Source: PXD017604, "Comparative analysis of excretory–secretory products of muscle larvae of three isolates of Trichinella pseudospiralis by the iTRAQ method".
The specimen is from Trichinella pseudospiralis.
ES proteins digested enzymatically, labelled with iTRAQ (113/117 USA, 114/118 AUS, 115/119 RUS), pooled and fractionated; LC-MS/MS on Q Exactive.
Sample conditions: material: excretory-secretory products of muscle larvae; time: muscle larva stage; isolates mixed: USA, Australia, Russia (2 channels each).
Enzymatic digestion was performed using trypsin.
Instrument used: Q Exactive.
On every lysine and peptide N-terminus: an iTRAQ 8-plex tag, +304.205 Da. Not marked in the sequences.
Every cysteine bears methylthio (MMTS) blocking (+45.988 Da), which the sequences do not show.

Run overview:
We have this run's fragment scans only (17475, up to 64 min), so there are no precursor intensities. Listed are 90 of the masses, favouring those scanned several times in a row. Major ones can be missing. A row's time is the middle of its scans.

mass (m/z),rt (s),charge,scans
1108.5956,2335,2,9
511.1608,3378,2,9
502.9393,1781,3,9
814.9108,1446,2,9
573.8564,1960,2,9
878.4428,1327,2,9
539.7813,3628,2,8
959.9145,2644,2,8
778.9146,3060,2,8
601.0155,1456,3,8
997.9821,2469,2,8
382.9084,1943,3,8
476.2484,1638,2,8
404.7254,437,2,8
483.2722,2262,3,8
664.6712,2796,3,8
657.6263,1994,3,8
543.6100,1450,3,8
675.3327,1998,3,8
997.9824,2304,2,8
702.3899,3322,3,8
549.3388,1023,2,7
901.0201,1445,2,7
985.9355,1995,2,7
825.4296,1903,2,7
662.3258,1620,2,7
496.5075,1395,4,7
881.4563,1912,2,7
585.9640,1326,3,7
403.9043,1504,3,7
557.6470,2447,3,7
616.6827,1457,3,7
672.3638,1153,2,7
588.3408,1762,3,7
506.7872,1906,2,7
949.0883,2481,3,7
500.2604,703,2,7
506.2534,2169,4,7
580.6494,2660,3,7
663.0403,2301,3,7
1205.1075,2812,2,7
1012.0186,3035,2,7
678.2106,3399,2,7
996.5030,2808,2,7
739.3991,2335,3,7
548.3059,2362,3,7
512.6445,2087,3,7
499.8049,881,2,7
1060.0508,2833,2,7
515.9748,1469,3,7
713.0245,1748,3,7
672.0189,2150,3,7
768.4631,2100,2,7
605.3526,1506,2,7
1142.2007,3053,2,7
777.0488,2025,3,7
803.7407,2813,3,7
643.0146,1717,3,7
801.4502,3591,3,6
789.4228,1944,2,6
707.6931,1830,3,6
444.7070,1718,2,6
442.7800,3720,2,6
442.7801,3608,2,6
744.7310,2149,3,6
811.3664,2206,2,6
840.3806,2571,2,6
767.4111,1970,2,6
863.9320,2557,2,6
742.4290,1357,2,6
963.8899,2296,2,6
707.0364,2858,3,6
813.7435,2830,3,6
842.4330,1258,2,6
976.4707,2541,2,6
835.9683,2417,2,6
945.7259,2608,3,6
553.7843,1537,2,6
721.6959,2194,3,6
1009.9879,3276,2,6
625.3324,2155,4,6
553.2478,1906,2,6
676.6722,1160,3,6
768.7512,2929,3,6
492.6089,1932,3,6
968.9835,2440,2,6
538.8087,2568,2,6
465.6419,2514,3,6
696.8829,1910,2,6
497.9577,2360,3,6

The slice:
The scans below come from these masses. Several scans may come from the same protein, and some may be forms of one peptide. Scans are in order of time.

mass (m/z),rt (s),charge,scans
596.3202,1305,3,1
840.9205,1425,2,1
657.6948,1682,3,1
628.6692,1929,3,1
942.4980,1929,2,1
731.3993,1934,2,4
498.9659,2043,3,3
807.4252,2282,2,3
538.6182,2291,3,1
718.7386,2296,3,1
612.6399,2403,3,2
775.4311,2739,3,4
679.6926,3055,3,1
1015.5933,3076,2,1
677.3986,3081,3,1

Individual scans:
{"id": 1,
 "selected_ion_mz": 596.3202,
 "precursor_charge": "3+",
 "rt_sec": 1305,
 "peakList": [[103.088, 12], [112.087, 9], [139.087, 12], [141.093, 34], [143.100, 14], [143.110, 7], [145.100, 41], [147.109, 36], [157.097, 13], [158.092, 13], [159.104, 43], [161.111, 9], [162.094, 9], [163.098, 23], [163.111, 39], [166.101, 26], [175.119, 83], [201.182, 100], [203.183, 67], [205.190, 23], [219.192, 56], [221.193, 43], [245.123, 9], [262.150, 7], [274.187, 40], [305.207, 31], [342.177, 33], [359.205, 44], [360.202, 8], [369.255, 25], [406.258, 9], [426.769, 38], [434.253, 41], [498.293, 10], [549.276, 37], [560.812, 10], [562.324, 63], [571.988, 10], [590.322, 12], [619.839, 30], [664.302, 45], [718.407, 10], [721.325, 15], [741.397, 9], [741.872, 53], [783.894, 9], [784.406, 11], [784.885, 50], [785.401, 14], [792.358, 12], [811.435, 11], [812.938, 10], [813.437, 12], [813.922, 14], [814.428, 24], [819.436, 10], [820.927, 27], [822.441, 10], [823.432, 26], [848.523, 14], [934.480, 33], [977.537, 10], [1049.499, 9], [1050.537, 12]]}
Putative IDs:
1. EDDGAFGKPSR	very strong
Protein: Tetratricopeptide repeat protein 8 (Ttc8, A0A0V0Y0K8)
What each peak is: 175.119: y1, 562.324: y8^2, 664.302: b3, 359.205: y3, 434.253: b1, 549.276: b2, 342.177: y3-17, 619.839: y9^2, 721.325: b4, 848.523: y5, 158.092: y1-17, 590.322: precursor-18^3, 792.358: b5, 498.293: y6^2, 245.123: y2-17, 112.087: immonium R-17, 406.258: a1, 262.150: y2

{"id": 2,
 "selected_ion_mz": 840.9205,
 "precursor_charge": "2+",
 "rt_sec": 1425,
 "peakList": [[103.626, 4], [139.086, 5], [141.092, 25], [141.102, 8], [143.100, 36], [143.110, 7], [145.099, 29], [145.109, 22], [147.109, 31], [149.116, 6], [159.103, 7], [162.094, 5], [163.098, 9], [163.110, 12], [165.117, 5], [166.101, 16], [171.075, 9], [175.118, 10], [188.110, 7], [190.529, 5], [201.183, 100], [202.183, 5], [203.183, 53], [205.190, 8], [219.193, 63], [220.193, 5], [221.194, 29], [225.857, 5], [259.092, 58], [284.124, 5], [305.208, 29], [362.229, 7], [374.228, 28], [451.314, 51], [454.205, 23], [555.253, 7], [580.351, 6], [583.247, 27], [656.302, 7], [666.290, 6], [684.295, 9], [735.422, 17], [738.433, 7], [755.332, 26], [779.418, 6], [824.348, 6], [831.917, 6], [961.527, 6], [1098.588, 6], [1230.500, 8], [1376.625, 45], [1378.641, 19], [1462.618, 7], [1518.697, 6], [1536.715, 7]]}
Putative IDs:
1. CETASTSAEK	strong
Protein: Apple domain-containing protein (T4E_2164, A0A0V0Y6W4)
What each peak is: 451.314: y1, 305.208: whole tag, 583.247: b2, 755.332: b4, 454.205: b1, 684.295: b3, 656.302: a3, 555.253: a2, 738.433: y4, 824.348: b5-18, 666.290: b3-18, 831.917: precursor-18^2, 580.351: y2, 1098.588: y8

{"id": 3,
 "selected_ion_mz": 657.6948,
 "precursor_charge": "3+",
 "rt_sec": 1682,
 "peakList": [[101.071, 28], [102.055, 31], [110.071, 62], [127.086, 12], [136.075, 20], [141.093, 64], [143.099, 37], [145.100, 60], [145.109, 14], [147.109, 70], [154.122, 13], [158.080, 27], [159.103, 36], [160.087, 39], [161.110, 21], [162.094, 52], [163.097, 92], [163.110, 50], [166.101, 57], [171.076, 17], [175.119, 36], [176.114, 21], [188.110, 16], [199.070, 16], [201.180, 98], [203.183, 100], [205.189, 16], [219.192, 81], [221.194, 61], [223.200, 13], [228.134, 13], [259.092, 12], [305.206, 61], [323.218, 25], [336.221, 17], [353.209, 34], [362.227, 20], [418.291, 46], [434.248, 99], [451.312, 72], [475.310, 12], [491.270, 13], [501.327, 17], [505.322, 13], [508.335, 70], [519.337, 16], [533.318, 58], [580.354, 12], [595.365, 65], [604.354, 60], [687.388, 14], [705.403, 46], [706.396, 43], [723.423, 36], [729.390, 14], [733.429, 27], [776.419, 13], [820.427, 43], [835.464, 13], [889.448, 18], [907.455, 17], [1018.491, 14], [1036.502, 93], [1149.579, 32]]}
Putative IDs:
1. EVATN[Deamidated]SELVQSGK	very strong
Protein: Keratin, type I cytoskeletal 14 (KRT14, P02533, Homo sapiens) (or a close relative), a common contaminant
What each peak is: 434.248: b1, 1036.502: b7, 451.312: y1, 508.335: y2, 595.365: y3, 604.354: b3, 533.318: b2, 705.403: b4, 706.396: y4-17, 820.427: b5, 723.423: y4, 353.209: y4-18^2, 1149.579: b8, 102.055: immonium E, 101.071: immonium Q, 889.448: b6-18, 907.455: b6, 687.388: b4-18, 1018.491: b7-18, 505.322: a2

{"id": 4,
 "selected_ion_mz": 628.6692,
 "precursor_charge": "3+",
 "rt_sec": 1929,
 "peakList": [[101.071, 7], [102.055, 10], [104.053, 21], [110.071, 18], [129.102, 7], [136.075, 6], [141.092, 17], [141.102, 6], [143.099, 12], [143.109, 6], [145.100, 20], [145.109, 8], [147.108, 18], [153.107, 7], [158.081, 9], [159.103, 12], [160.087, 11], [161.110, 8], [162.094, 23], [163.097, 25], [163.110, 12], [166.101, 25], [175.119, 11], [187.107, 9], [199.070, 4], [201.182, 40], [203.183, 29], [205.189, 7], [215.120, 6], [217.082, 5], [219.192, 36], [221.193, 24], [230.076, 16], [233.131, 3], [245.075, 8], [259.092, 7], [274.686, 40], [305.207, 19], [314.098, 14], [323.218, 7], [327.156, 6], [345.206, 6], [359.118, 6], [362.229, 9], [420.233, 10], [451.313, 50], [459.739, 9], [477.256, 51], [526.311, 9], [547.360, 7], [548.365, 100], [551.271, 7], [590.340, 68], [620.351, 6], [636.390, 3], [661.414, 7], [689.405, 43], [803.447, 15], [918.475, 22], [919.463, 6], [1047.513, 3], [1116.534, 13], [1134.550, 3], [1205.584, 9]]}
Putative IDs:
1. GDLVNDESAMPK	very strong
Protein: Tetratricopeptide repeat protein 8 (Ttc8, A0A0V0Y0K8)
What each peak is: 548.365: y2, 590.340: b3, 477.256: b2, 451.313: y1, 689.405: b4, 274.686: y2^2, 918.475: b6, 104.053: immonium M, 305.207: whole tag, 230.076: int. ND, 803.447: b5, 1116.534: b8-18, 102.055: immonium E, 362.229: b1, 1205.584: b9, 245.075: int. DE, 661.414: a4, 359.118: int. NDE, 217.082: int. ES, 199.070: int. ES-18, 1047.513: b7, 1134.550: b8

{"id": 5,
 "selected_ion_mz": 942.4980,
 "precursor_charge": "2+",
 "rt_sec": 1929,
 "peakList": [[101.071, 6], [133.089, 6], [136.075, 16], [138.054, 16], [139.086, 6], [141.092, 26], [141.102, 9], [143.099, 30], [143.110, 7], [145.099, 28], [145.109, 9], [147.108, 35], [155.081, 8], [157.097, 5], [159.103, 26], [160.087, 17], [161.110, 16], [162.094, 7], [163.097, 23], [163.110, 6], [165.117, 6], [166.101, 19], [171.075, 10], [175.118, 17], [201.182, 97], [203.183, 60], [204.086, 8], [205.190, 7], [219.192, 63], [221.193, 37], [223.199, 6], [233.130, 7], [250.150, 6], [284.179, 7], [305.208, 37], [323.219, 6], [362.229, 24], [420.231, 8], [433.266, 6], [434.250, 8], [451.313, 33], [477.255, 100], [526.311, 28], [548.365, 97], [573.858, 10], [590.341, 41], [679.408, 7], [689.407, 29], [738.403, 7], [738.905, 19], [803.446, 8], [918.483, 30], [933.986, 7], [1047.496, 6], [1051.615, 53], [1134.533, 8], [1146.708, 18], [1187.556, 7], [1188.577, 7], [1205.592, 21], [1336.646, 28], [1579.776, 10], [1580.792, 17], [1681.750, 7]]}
Same neutral mass as scan 4, in a different charge state and at about the same time. The peaks in common include scan 4's b4, b5, b6, b7, b8, b9, y1 and y2.
Putative IDs:
1. GDLVNDESAMPK	very strong
Protein: Tetratricopeptide repeat protein 8 (Ttc8, A0A0V0Y0K8)
What each peak is: 477.255: b2, 548.365: y2, 590.341: b3, 305.208: whole tag, 451.313: y1, 918.483: b6, 689.407: b4, 1336.646: b10, 362.229: b1, 1205.592: b9, 803.446: b5, 1134.533: b8, 1187.556: b9-18, 1188.577: b9-17, 933.986: precursor-17^2, 679.408: y3, 1047.496: b7

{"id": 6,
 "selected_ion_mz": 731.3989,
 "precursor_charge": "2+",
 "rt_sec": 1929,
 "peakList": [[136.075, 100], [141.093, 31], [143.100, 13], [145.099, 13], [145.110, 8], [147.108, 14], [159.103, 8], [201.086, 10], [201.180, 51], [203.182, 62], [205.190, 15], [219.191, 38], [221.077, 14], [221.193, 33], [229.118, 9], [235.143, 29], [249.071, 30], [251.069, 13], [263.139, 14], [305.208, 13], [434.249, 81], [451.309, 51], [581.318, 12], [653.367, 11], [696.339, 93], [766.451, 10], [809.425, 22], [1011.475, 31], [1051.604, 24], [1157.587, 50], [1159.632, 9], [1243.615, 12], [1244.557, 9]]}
Putative IDs:
1. EFDISDK	strong
Protein: Uncharacterized protein (T4D_12375, A0A0V1FLF5)
What each peak is: 696.339: b3, 434.249: b1, 451.309: y1, 1011.475: b6, 809.425: b4, 305.208: whole tag, 581.318: b2, 653.367: y3, 766.451: y4

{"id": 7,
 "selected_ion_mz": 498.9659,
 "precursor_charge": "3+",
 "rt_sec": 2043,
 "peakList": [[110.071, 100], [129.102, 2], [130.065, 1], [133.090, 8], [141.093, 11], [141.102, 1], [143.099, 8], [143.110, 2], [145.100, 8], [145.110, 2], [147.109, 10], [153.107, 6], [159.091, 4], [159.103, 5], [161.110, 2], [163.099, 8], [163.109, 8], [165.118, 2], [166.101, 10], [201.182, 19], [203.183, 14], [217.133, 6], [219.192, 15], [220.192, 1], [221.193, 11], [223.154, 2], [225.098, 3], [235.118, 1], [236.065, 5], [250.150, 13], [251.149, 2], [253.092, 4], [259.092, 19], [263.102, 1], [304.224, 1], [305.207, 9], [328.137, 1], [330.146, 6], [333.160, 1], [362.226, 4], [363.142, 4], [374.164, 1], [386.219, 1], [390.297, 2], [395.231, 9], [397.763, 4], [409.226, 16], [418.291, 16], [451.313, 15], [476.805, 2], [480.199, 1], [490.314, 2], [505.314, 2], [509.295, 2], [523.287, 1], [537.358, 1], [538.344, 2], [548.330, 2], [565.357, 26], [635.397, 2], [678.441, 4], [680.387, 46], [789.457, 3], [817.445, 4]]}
Putative IDs:
1. LFDHINK	strong
Protein: L-dopachrome isomerase (Q95UI7)
What each peak is: 110.071: immonium H, 680.387: b3, 565.357: b2, 418.291: b1, 409.226: b4^2, 451.313: y1, 305.207: whole tag, 817.445: b4, 678.441: y3, 253.092: int. DH, 225.098: int. DH-28, 223.154: int. HI-28, 390.297: a1, 548.330: y2-17, 251.149: int. HI, 537.358: a2, 263.102: int. FD

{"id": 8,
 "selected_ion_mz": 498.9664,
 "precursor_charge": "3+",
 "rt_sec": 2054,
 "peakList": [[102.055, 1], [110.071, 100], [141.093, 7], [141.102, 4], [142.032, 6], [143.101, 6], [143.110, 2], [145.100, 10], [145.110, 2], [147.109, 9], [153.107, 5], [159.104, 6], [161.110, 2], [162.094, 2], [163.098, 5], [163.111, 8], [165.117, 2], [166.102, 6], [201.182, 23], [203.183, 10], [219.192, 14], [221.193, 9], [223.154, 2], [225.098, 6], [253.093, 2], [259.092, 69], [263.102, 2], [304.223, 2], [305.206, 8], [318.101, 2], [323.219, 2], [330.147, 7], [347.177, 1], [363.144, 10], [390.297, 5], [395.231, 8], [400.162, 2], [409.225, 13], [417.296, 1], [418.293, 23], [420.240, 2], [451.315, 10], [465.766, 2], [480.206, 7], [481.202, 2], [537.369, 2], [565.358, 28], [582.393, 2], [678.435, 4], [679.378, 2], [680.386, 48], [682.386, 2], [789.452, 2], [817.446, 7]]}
Same precursor as scan 7 and at about the same time. The peaks in common include scan 7's b1, b2, b3, b4, b4^2, y1 and y3.
Putative IDs:
1. LFDHINK	very strong
Protein: L-dopachrome isomerase (Q95UI7)
What each peak is: 110.071: immonium H, 680.386: b3, 565.358: b2, 418.293: b1, 409.225: b4^2, 451.315: y1, 817.446: b4, 225.098: int. DH-28, 390.297: a1, 678.435: y3, 253.093: int. DH, 789.452: a4, 465.766: b5^2, 537.369: a2, 263.102: int. FD

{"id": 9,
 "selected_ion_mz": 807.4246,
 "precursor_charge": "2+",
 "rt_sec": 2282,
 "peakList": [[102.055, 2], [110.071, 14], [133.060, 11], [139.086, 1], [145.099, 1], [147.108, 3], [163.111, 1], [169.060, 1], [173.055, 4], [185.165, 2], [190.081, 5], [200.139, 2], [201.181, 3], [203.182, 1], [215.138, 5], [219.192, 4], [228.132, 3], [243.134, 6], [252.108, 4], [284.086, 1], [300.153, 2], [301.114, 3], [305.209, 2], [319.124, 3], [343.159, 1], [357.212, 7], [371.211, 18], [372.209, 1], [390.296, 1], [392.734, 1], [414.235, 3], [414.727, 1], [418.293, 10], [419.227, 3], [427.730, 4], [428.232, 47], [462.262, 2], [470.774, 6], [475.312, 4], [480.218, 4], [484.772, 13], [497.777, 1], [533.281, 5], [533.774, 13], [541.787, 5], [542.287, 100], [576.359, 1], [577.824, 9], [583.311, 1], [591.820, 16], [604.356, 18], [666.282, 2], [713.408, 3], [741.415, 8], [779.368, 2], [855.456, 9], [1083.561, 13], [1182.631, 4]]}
Putative IDs:
1. LGEHNIDVLEGN	very strong
Protein: Trypsin (P00761, Sus scrofa), a common contaminant
What each peak is: 542.287: b7^2, 604.356: b3, 591.820: b8^2, 110.071: immonium H, 1083.561: b7, 484.772: b6^2, 533.774: b7-17^2, 133.060: y1, 418.293: b1, 855.456: b5, 741.415: b4, 243.134: int. LE, 190.081: y2, 533.281: b7-18^2, 215.138: int. LE-28, 1182.631: b8, 173.055: y2-17, 475.312: b2, 480.218: int. HNID, 252.108: int. HN, 319.124: y3, 301.114: y3-18, 228.132: int. NI, 102.055: immonium E, 300.153: int. LEG, 305.209: whole tag, 200.139: int. NI-28, 583.311: b8-17^2, 343.159: int. NID, 390.296: a1, 576.359: a3

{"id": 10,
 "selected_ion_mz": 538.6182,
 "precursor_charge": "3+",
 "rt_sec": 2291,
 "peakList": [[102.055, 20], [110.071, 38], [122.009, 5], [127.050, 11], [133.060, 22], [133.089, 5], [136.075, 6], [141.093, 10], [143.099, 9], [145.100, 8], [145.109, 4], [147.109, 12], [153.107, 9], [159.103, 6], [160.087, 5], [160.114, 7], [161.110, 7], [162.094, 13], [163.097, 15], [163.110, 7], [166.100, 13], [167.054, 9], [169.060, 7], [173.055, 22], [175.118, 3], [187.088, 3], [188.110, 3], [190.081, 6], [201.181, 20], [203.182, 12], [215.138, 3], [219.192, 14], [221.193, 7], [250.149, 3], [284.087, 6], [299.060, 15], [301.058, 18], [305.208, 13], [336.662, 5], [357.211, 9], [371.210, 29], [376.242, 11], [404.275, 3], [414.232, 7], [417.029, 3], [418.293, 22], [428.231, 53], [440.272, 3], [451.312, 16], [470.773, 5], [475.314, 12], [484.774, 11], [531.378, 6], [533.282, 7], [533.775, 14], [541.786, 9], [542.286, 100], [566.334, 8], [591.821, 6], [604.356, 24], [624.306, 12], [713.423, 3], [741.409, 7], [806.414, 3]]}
The same neutral mass as scan 9, in a different charge state and at about the same time. Recurring here: scan 9's b2, b3, b4, b6^2, b7^2, b8^2, y1 and y2.
Putative IDs:
1. LGEHNIDVLEGN	very strong
Protein: Trypsin (P00761, Sus scrofa), a common contaminant
What each peak is: 542.286: b7^2, 428.231: b5^2, 110.071: immonium H, 371.210: b4^2, 604.356: b3, 133.060: y1, 173.055: y2-17, 418.293: b1, 102.055: immonium E, 533.775: b7-17^2, 305.208: whole tag, 475.314: b2, 484.774: b6^2, 741.409: b4, 533.282: b7-18^2, 190.081: y2, 591.821: b8^2, 713.423: a4

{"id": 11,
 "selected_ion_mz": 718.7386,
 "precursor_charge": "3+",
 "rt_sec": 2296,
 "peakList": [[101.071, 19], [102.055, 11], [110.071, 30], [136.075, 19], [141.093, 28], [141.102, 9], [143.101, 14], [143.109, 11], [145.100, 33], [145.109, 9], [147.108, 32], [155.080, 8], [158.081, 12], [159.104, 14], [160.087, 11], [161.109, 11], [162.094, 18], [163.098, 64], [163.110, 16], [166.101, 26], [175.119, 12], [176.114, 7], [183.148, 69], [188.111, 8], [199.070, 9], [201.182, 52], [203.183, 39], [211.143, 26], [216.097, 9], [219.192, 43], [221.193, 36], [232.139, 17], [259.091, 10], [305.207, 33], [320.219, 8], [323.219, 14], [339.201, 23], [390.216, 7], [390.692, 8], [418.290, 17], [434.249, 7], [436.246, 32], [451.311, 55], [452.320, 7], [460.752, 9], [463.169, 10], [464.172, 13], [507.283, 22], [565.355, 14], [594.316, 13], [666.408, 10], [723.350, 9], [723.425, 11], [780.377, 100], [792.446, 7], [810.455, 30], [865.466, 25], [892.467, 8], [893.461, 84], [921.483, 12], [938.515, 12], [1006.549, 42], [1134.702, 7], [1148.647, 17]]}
Putative IDs:
1. MASEGIIPIQSGTNK	very strong
Protein: Tetratricopeptide repeat protein 8 (Ttc8, A0A0V0Y0K8)
What each peak is: 780.377: b5, 893.461: b6, 451.311: y1, 1006.549: b7, 305.207: whole tag, 436.246: b1, 810.455: y5, 865.466: a6, 339.201: int. PIQ, 507.283: b2, 101.071: immonium Q, 1148.647: y8, 565.355: y2, 594.316: b3, 938.515: y6, 921.483: y6-17, 102.055: immonium E, 723.425: y4, 666.408: y3, 460.752: y6-18^2, 723.350: b4, 792.446: y5-18

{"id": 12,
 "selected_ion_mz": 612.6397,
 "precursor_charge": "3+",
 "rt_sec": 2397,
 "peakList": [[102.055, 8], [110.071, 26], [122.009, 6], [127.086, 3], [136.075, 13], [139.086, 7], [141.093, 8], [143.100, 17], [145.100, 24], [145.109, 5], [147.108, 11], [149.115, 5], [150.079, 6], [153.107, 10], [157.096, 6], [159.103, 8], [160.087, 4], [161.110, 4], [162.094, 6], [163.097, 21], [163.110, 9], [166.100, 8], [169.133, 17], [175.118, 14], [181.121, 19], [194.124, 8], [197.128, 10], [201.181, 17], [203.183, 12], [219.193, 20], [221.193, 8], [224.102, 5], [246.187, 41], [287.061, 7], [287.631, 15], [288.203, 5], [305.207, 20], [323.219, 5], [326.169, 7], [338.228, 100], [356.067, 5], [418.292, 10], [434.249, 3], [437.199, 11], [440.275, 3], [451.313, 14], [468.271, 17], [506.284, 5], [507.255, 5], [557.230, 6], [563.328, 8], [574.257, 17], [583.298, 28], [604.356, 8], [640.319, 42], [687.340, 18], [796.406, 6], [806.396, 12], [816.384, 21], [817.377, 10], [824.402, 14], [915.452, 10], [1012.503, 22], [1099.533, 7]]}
Putative IDs:
1. YDGPSPVEIHCIR	very strong
Protein: Apple domain-containing protein (T4E_2164, A0A0V0Y6W4)
What each peak is: 640.319: b3, 583.298: b2, 110.071: immonium H, 1012.503: y8, 816.384: y6, 687.340: y5, 574.257: y4, 468.271: b1, 287.631: y4^2, 175.118: y1, 824.402: b5, 136.075: immonium Y, 806.396: b5-18, 437.199: y3, 915.452: y7, 102.055: immonium E, 1099.533: y9, 326.169: int. PVE, 557.230: y4-17, 796.406: a5, 288.203: y2, 440.275: a1

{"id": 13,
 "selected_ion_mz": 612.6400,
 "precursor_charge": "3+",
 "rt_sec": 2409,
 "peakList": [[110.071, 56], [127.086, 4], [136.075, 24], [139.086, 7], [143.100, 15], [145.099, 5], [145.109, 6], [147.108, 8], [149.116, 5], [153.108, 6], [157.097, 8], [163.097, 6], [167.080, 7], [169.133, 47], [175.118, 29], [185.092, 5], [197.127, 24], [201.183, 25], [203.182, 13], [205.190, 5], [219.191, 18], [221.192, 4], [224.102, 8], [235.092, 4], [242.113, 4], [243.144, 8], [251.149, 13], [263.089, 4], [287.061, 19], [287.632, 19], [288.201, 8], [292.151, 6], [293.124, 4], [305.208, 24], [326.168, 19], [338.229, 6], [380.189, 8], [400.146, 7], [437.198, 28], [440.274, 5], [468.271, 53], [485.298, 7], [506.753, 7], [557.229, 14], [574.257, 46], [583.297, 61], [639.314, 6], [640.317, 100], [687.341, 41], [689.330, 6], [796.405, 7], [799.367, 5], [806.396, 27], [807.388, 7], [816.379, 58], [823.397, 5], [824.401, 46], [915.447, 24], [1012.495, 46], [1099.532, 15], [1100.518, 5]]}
Same precursor as scan 12 and at about the same time. Recurring here: that scan's y3, y4, y4^2, y5, y6, y7, y8 and y9.
Putative IDs:
1. YDGPSPVEIHCIR	very strong
Protein: Apple domain-containing protein (T4E_2164, A0A0V0Y6W4)
What each peak is: 640.317: b3, 583.297: b2, 816.379: y6, 110.071: immonium H, 468.271: b1, 169.133: int. PV-28, 824.401: b5, 1012.495: y8, 574.257: y4, 687.341: y5, 175.118: y1, 437.198: y3, 806.396: b5-18, 197.127: int. PV, 915.447: y7, 305.208: whole tag, 136.075: immonium Y, 326.168: int. PVE, 287.632: y4^2, 287.061: int. HC, 1099.532: y9, 557.229: y4-17, 251.149: int. IH, 157.097: int. PS-28, 380.189: int. EIH, 288.201: y2, 224.102: int. GPS-18, 167.080: int. PS-18, 506.753: y8^2, 796.405: a5, 400.146: int. IHC, 440.274: a1, 799.367: y6-17, 185.092: int. PS, 242.113: int. GPS, 263.089: int. CI, 235.092: int. CI-28

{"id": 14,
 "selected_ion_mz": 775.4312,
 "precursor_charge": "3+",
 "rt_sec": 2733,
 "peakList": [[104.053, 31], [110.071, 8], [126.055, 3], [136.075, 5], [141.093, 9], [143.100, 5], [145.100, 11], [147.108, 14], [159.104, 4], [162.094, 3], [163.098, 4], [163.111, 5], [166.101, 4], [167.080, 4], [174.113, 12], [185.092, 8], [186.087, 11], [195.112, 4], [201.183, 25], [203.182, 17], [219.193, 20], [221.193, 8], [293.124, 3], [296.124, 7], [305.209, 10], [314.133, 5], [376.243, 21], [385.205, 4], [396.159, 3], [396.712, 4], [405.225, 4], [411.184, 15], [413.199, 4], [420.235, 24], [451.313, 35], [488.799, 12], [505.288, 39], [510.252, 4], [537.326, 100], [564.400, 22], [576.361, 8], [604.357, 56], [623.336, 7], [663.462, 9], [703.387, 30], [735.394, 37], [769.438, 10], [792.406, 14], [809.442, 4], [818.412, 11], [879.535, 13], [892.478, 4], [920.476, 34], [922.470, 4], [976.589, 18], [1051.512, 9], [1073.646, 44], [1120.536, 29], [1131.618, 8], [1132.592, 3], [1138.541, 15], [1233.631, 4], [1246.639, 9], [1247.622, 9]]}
Putative IDs:
1. AEVMGQMSIPPSEVLK	very strong
Protein: protein-disulfide reductase (NXNL2, A0A0V1IQ97)
What each peak is: 537.326: y7^2, 604.357: b3, 1073.646: y7, 505.288: b2, 735.394: b4, 451.313: y1, 920.476: b6, 104.053: immonium M, 1120.536: b8-18, 564.400: y2, 376.243: b1, 976.589: y6, 1138.541: b8, 411.184: int. PPSE, 792.406: b5, 879.535: y5, 488.799: y6^2, 186.087: int. GQ, 305.209: whole tag, 1051.512: b7, 663.462: y3, 576.361: a3, 185.092: int. PS, 296.124: int. PSE-18, 623.336: int. PPSEVL, 314.133: int. PSE, 510.252: int. PPSEV, 892.478: a6, 195.112: int. PP, 1233.631: b9-18, 413.199: int. PSEV, 167.080: int. PS-18

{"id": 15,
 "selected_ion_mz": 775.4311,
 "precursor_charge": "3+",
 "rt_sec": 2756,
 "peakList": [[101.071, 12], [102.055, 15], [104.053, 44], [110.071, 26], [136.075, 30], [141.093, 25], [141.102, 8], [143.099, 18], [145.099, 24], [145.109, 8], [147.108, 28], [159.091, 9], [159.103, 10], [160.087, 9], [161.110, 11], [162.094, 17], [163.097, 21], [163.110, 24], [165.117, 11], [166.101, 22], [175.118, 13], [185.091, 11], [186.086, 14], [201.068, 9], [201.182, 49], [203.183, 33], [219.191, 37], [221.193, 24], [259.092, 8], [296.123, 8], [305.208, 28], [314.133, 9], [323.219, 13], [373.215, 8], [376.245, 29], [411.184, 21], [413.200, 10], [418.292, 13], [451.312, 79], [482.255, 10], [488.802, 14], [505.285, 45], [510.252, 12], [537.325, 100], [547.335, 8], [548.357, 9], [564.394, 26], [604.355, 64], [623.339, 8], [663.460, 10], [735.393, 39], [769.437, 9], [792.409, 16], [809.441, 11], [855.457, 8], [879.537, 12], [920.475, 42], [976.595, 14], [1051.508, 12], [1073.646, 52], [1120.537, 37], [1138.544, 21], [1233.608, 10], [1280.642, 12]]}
Same precursor as scan 14 and at about the same time. Recurring here: that scan's y1, y2, y3, y5, y6, y6^2, y7 and y7^2.
Putative IDs:
1. AEVMGQMSIPPSEVLK	very strong
Protein: protein-disulfide reductase (NXNL2, A0A0V1IQ97)
What each peak is: 537.325: y7^2, 451.312: y1, 604.355: b3, 1073.646: y7, 505.285: b2, 104.053: immonium M, 920.475: b6, 735.393: b4, 1120.537: b8-18, 376.245: b1, 305.208: whole tag, 564.394: y2, 1138.544: b8, 411.184: int. PPSE, 792.409: b5, 102.055: immonium E, 488.802: y6^2, 976.595: y6, 186.086: int. GQ, 1051.508: b7, 510.252: int. PPSEV, 101.071: immonium Q, 879.537: y5, 185.091: int. PS, 663.460: y3, 413.200: int. PSEV, 1233.608: b9-18, 314.133: int. PSE, 296.123: int. PSE-18

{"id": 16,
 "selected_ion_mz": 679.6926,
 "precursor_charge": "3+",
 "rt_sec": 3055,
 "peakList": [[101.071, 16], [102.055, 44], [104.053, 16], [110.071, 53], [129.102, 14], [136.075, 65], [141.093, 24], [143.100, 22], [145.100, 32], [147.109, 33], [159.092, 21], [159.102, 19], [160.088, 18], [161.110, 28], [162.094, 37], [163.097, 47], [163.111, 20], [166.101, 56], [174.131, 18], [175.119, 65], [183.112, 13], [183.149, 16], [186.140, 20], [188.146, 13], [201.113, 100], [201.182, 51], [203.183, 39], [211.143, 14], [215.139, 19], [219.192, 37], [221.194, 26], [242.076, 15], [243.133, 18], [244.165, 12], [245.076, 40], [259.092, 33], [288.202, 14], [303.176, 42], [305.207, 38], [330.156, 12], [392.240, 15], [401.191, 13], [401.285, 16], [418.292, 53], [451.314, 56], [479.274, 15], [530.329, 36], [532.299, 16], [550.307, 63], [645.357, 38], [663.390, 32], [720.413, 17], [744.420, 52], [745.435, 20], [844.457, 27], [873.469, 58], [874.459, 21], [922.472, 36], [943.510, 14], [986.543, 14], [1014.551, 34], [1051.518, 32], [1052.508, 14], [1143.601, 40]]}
Putative IDs:
1. SSALGSDELEVDELLR	very strong
Protein: Apple domain-containing protein (T4E_2164, A0A0V0Y6W4)
What each peak is: 175.119: y1, 550.307: b3, 873.469: y7, 744.420: y6, 102.055: immonium E, 645.357: y5, 922.472: b7, 530.329: y4, 1051.518: b8, 663.390: b4, 720.413: b5, 401.285: y3, 532.299: b3-18, 479.274: b2, 392.240: b1, 986.543: y8, 288.202: y2

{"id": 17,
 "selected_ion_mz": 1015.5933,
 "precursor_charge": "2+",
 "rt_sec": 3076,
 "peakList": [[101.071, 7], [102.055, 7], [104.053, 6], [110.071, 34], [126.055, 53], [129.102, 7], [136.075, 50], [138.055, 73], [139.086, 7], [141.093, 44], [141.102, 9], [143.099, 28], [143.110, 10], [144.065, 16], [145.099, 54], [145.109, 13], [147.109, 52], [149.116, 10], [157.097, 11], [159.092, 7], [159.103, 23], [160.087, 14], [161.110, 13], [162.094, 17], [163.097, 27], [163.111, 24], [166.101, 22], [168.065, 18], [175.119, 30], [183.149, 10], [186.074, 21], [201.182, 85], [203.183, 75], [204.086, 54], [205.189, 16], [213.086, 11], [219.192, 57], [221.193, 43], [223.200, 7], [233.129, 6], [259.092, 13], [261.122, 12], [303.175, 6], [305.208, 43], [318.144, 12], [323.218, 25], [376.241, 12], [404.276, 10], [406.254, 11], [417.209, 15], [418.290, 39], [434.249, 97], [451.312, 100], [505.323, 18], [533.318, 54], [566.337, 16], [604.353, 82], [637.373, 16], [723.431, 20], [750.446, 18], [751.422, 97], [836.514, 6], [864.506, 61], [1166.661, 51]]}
Putative IDs:
1. EVAFIPYGVLADK	very strong
Protein: Angiotensin-converting enzyme (acn-1, A0A0V1EU00)
What each peak is: 451.312: y1, 434.249: b1, 751.422: b4, 604.353: b3, 864.506: b5, 533.318: b2, 1166.661: y8, 136.075: immonium Y, 305.208: whole tag, 750.446: y4, 505.323: a2, 637.373: y3, 566.337: y2, 417.209: int. PYGV, 406.254: a1, 102.055: immonium E

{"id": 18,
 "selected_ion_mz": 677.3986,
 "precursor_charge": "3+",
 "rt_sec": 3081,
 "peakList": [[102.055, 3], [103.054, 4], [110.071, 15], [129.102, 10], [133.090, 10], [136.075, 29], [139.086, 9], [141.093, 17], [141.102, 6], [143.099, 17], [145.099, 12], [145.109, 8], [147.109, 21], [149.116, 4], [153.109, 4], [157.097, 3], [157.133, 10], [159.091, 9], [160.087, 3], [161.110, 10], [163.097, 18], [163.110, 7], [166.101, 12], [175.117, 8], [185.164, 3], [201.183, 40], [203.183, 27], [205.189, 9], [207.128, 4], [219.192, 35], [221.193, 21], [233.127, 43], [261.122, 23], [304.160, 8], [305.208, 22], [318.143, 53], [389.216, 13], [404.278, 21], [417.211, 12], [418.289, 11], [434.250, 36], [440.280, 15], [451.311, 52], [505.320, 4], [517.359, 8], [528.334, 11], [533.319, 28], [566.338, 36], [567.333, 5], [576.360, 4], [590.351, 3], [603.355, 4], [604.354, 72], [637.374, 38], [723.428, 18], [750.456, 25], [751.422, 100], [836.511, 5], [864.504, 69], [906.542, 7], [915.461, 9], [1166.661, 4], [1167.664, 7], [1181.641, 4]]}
The same neutral mass as scan 17, at another charge and at about the same time. Recurring here: that scan's b3, b4, b5, y1, y2, y3, y4 and y8.
Putative IDs:
1. EVAFIPYGVLADK	very strong
Protein: Angiotensin-converting enzyme (acn-1, A0A0V1EU00)
What each peak is: 751.422: b4, 604.354: b3, 864.504: b5, 318.143: int. PYG, 451.311: y1, 233.127: int. PY-28, 637.374: y3, 566.338: y2, 434.250: b1, 136.075: immonium Y, 533.319: b2, 750.456: y4, 261.122: int. PY, 305.208: whole tag, 723.428: a4, 417.211: int. PYGV, 129.102: int. GV-28, 906.542: y6, 836.511: a5, 1181.641: b8, 505.320: a2, 576.360: a3, 1166.661: y8, 102.055: immonium E, 157.097: int. GV

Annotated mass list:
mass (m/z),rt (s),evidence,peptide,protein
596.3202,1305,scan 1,EDDGAFGKPSR,Ttc8
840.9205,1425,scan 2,CETASTSAEK,Apple domain-containing protein (A0A0V0Y6W4)
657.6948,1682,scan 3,EVATN[Deamidated]SELVQSGK,"KRT14 of Homo sapiens (or a close relative), a contaminant"
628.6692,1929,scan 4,GDLVNDESAMPK,Ttc8
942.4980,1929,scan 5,GDLVNDESAMPK,Ttc8
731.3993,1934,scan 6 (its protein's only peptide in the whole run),EFDISDK,Uncharacterized protein (A0A0V1FLF5) (rests on one peptide)
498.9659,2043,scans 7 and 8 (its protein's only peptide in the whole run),LFDHINK,L-dopachrome isomerase (Q95UI7) (rests on one peptide)
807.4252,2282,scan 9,LGEHNIDVLEGN,"Trypsin (P00761) of Sus scrofa, a contaminant"
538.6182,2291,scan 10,LGEHNIDVLEGN,"Trypsin (P00761) of Sus scrofa, a contaminant"
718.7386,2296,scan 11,MASEGIIPIQSGTNK,Ttc8
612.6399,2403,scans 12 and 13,YDGPSPVEIHCIR,Apple domain-containing protein (A0A0V0Y6W4)
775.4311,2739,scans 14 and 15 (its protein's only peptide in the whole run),AEVMGQMSIPPSEVLK,NXNL2 (rests on one peptide)
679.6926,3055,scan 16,SSALGSDELEVDELLR,Apple domain-containing protein (A0A0V0Y6W4)
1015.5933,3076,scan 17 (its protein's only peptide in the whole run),EVAFIPYGVLADK,acn-1 (rests on one peptide)
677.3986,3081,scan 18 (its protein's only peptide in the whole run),EVAFIPYGVLADK,acn-1 (rests on one peptide)

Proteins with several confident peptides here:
- Scans 1, 4, 5 and 11: 3 peptides of Tetratricopeptide repeat protein 8 (Ttc8, A0A0V0Y0K8). These scans cover residues 90-100, 107-121 and 285-296 of its 1118 residues.
- Scans 2, 12, 13 and 16: 3 peptides of Apple domain-containing protein (T4E_2164, A0A0V0Y6W4). These scans cover residues 485-500, 726-738 and 879-888 of its 1139 residues.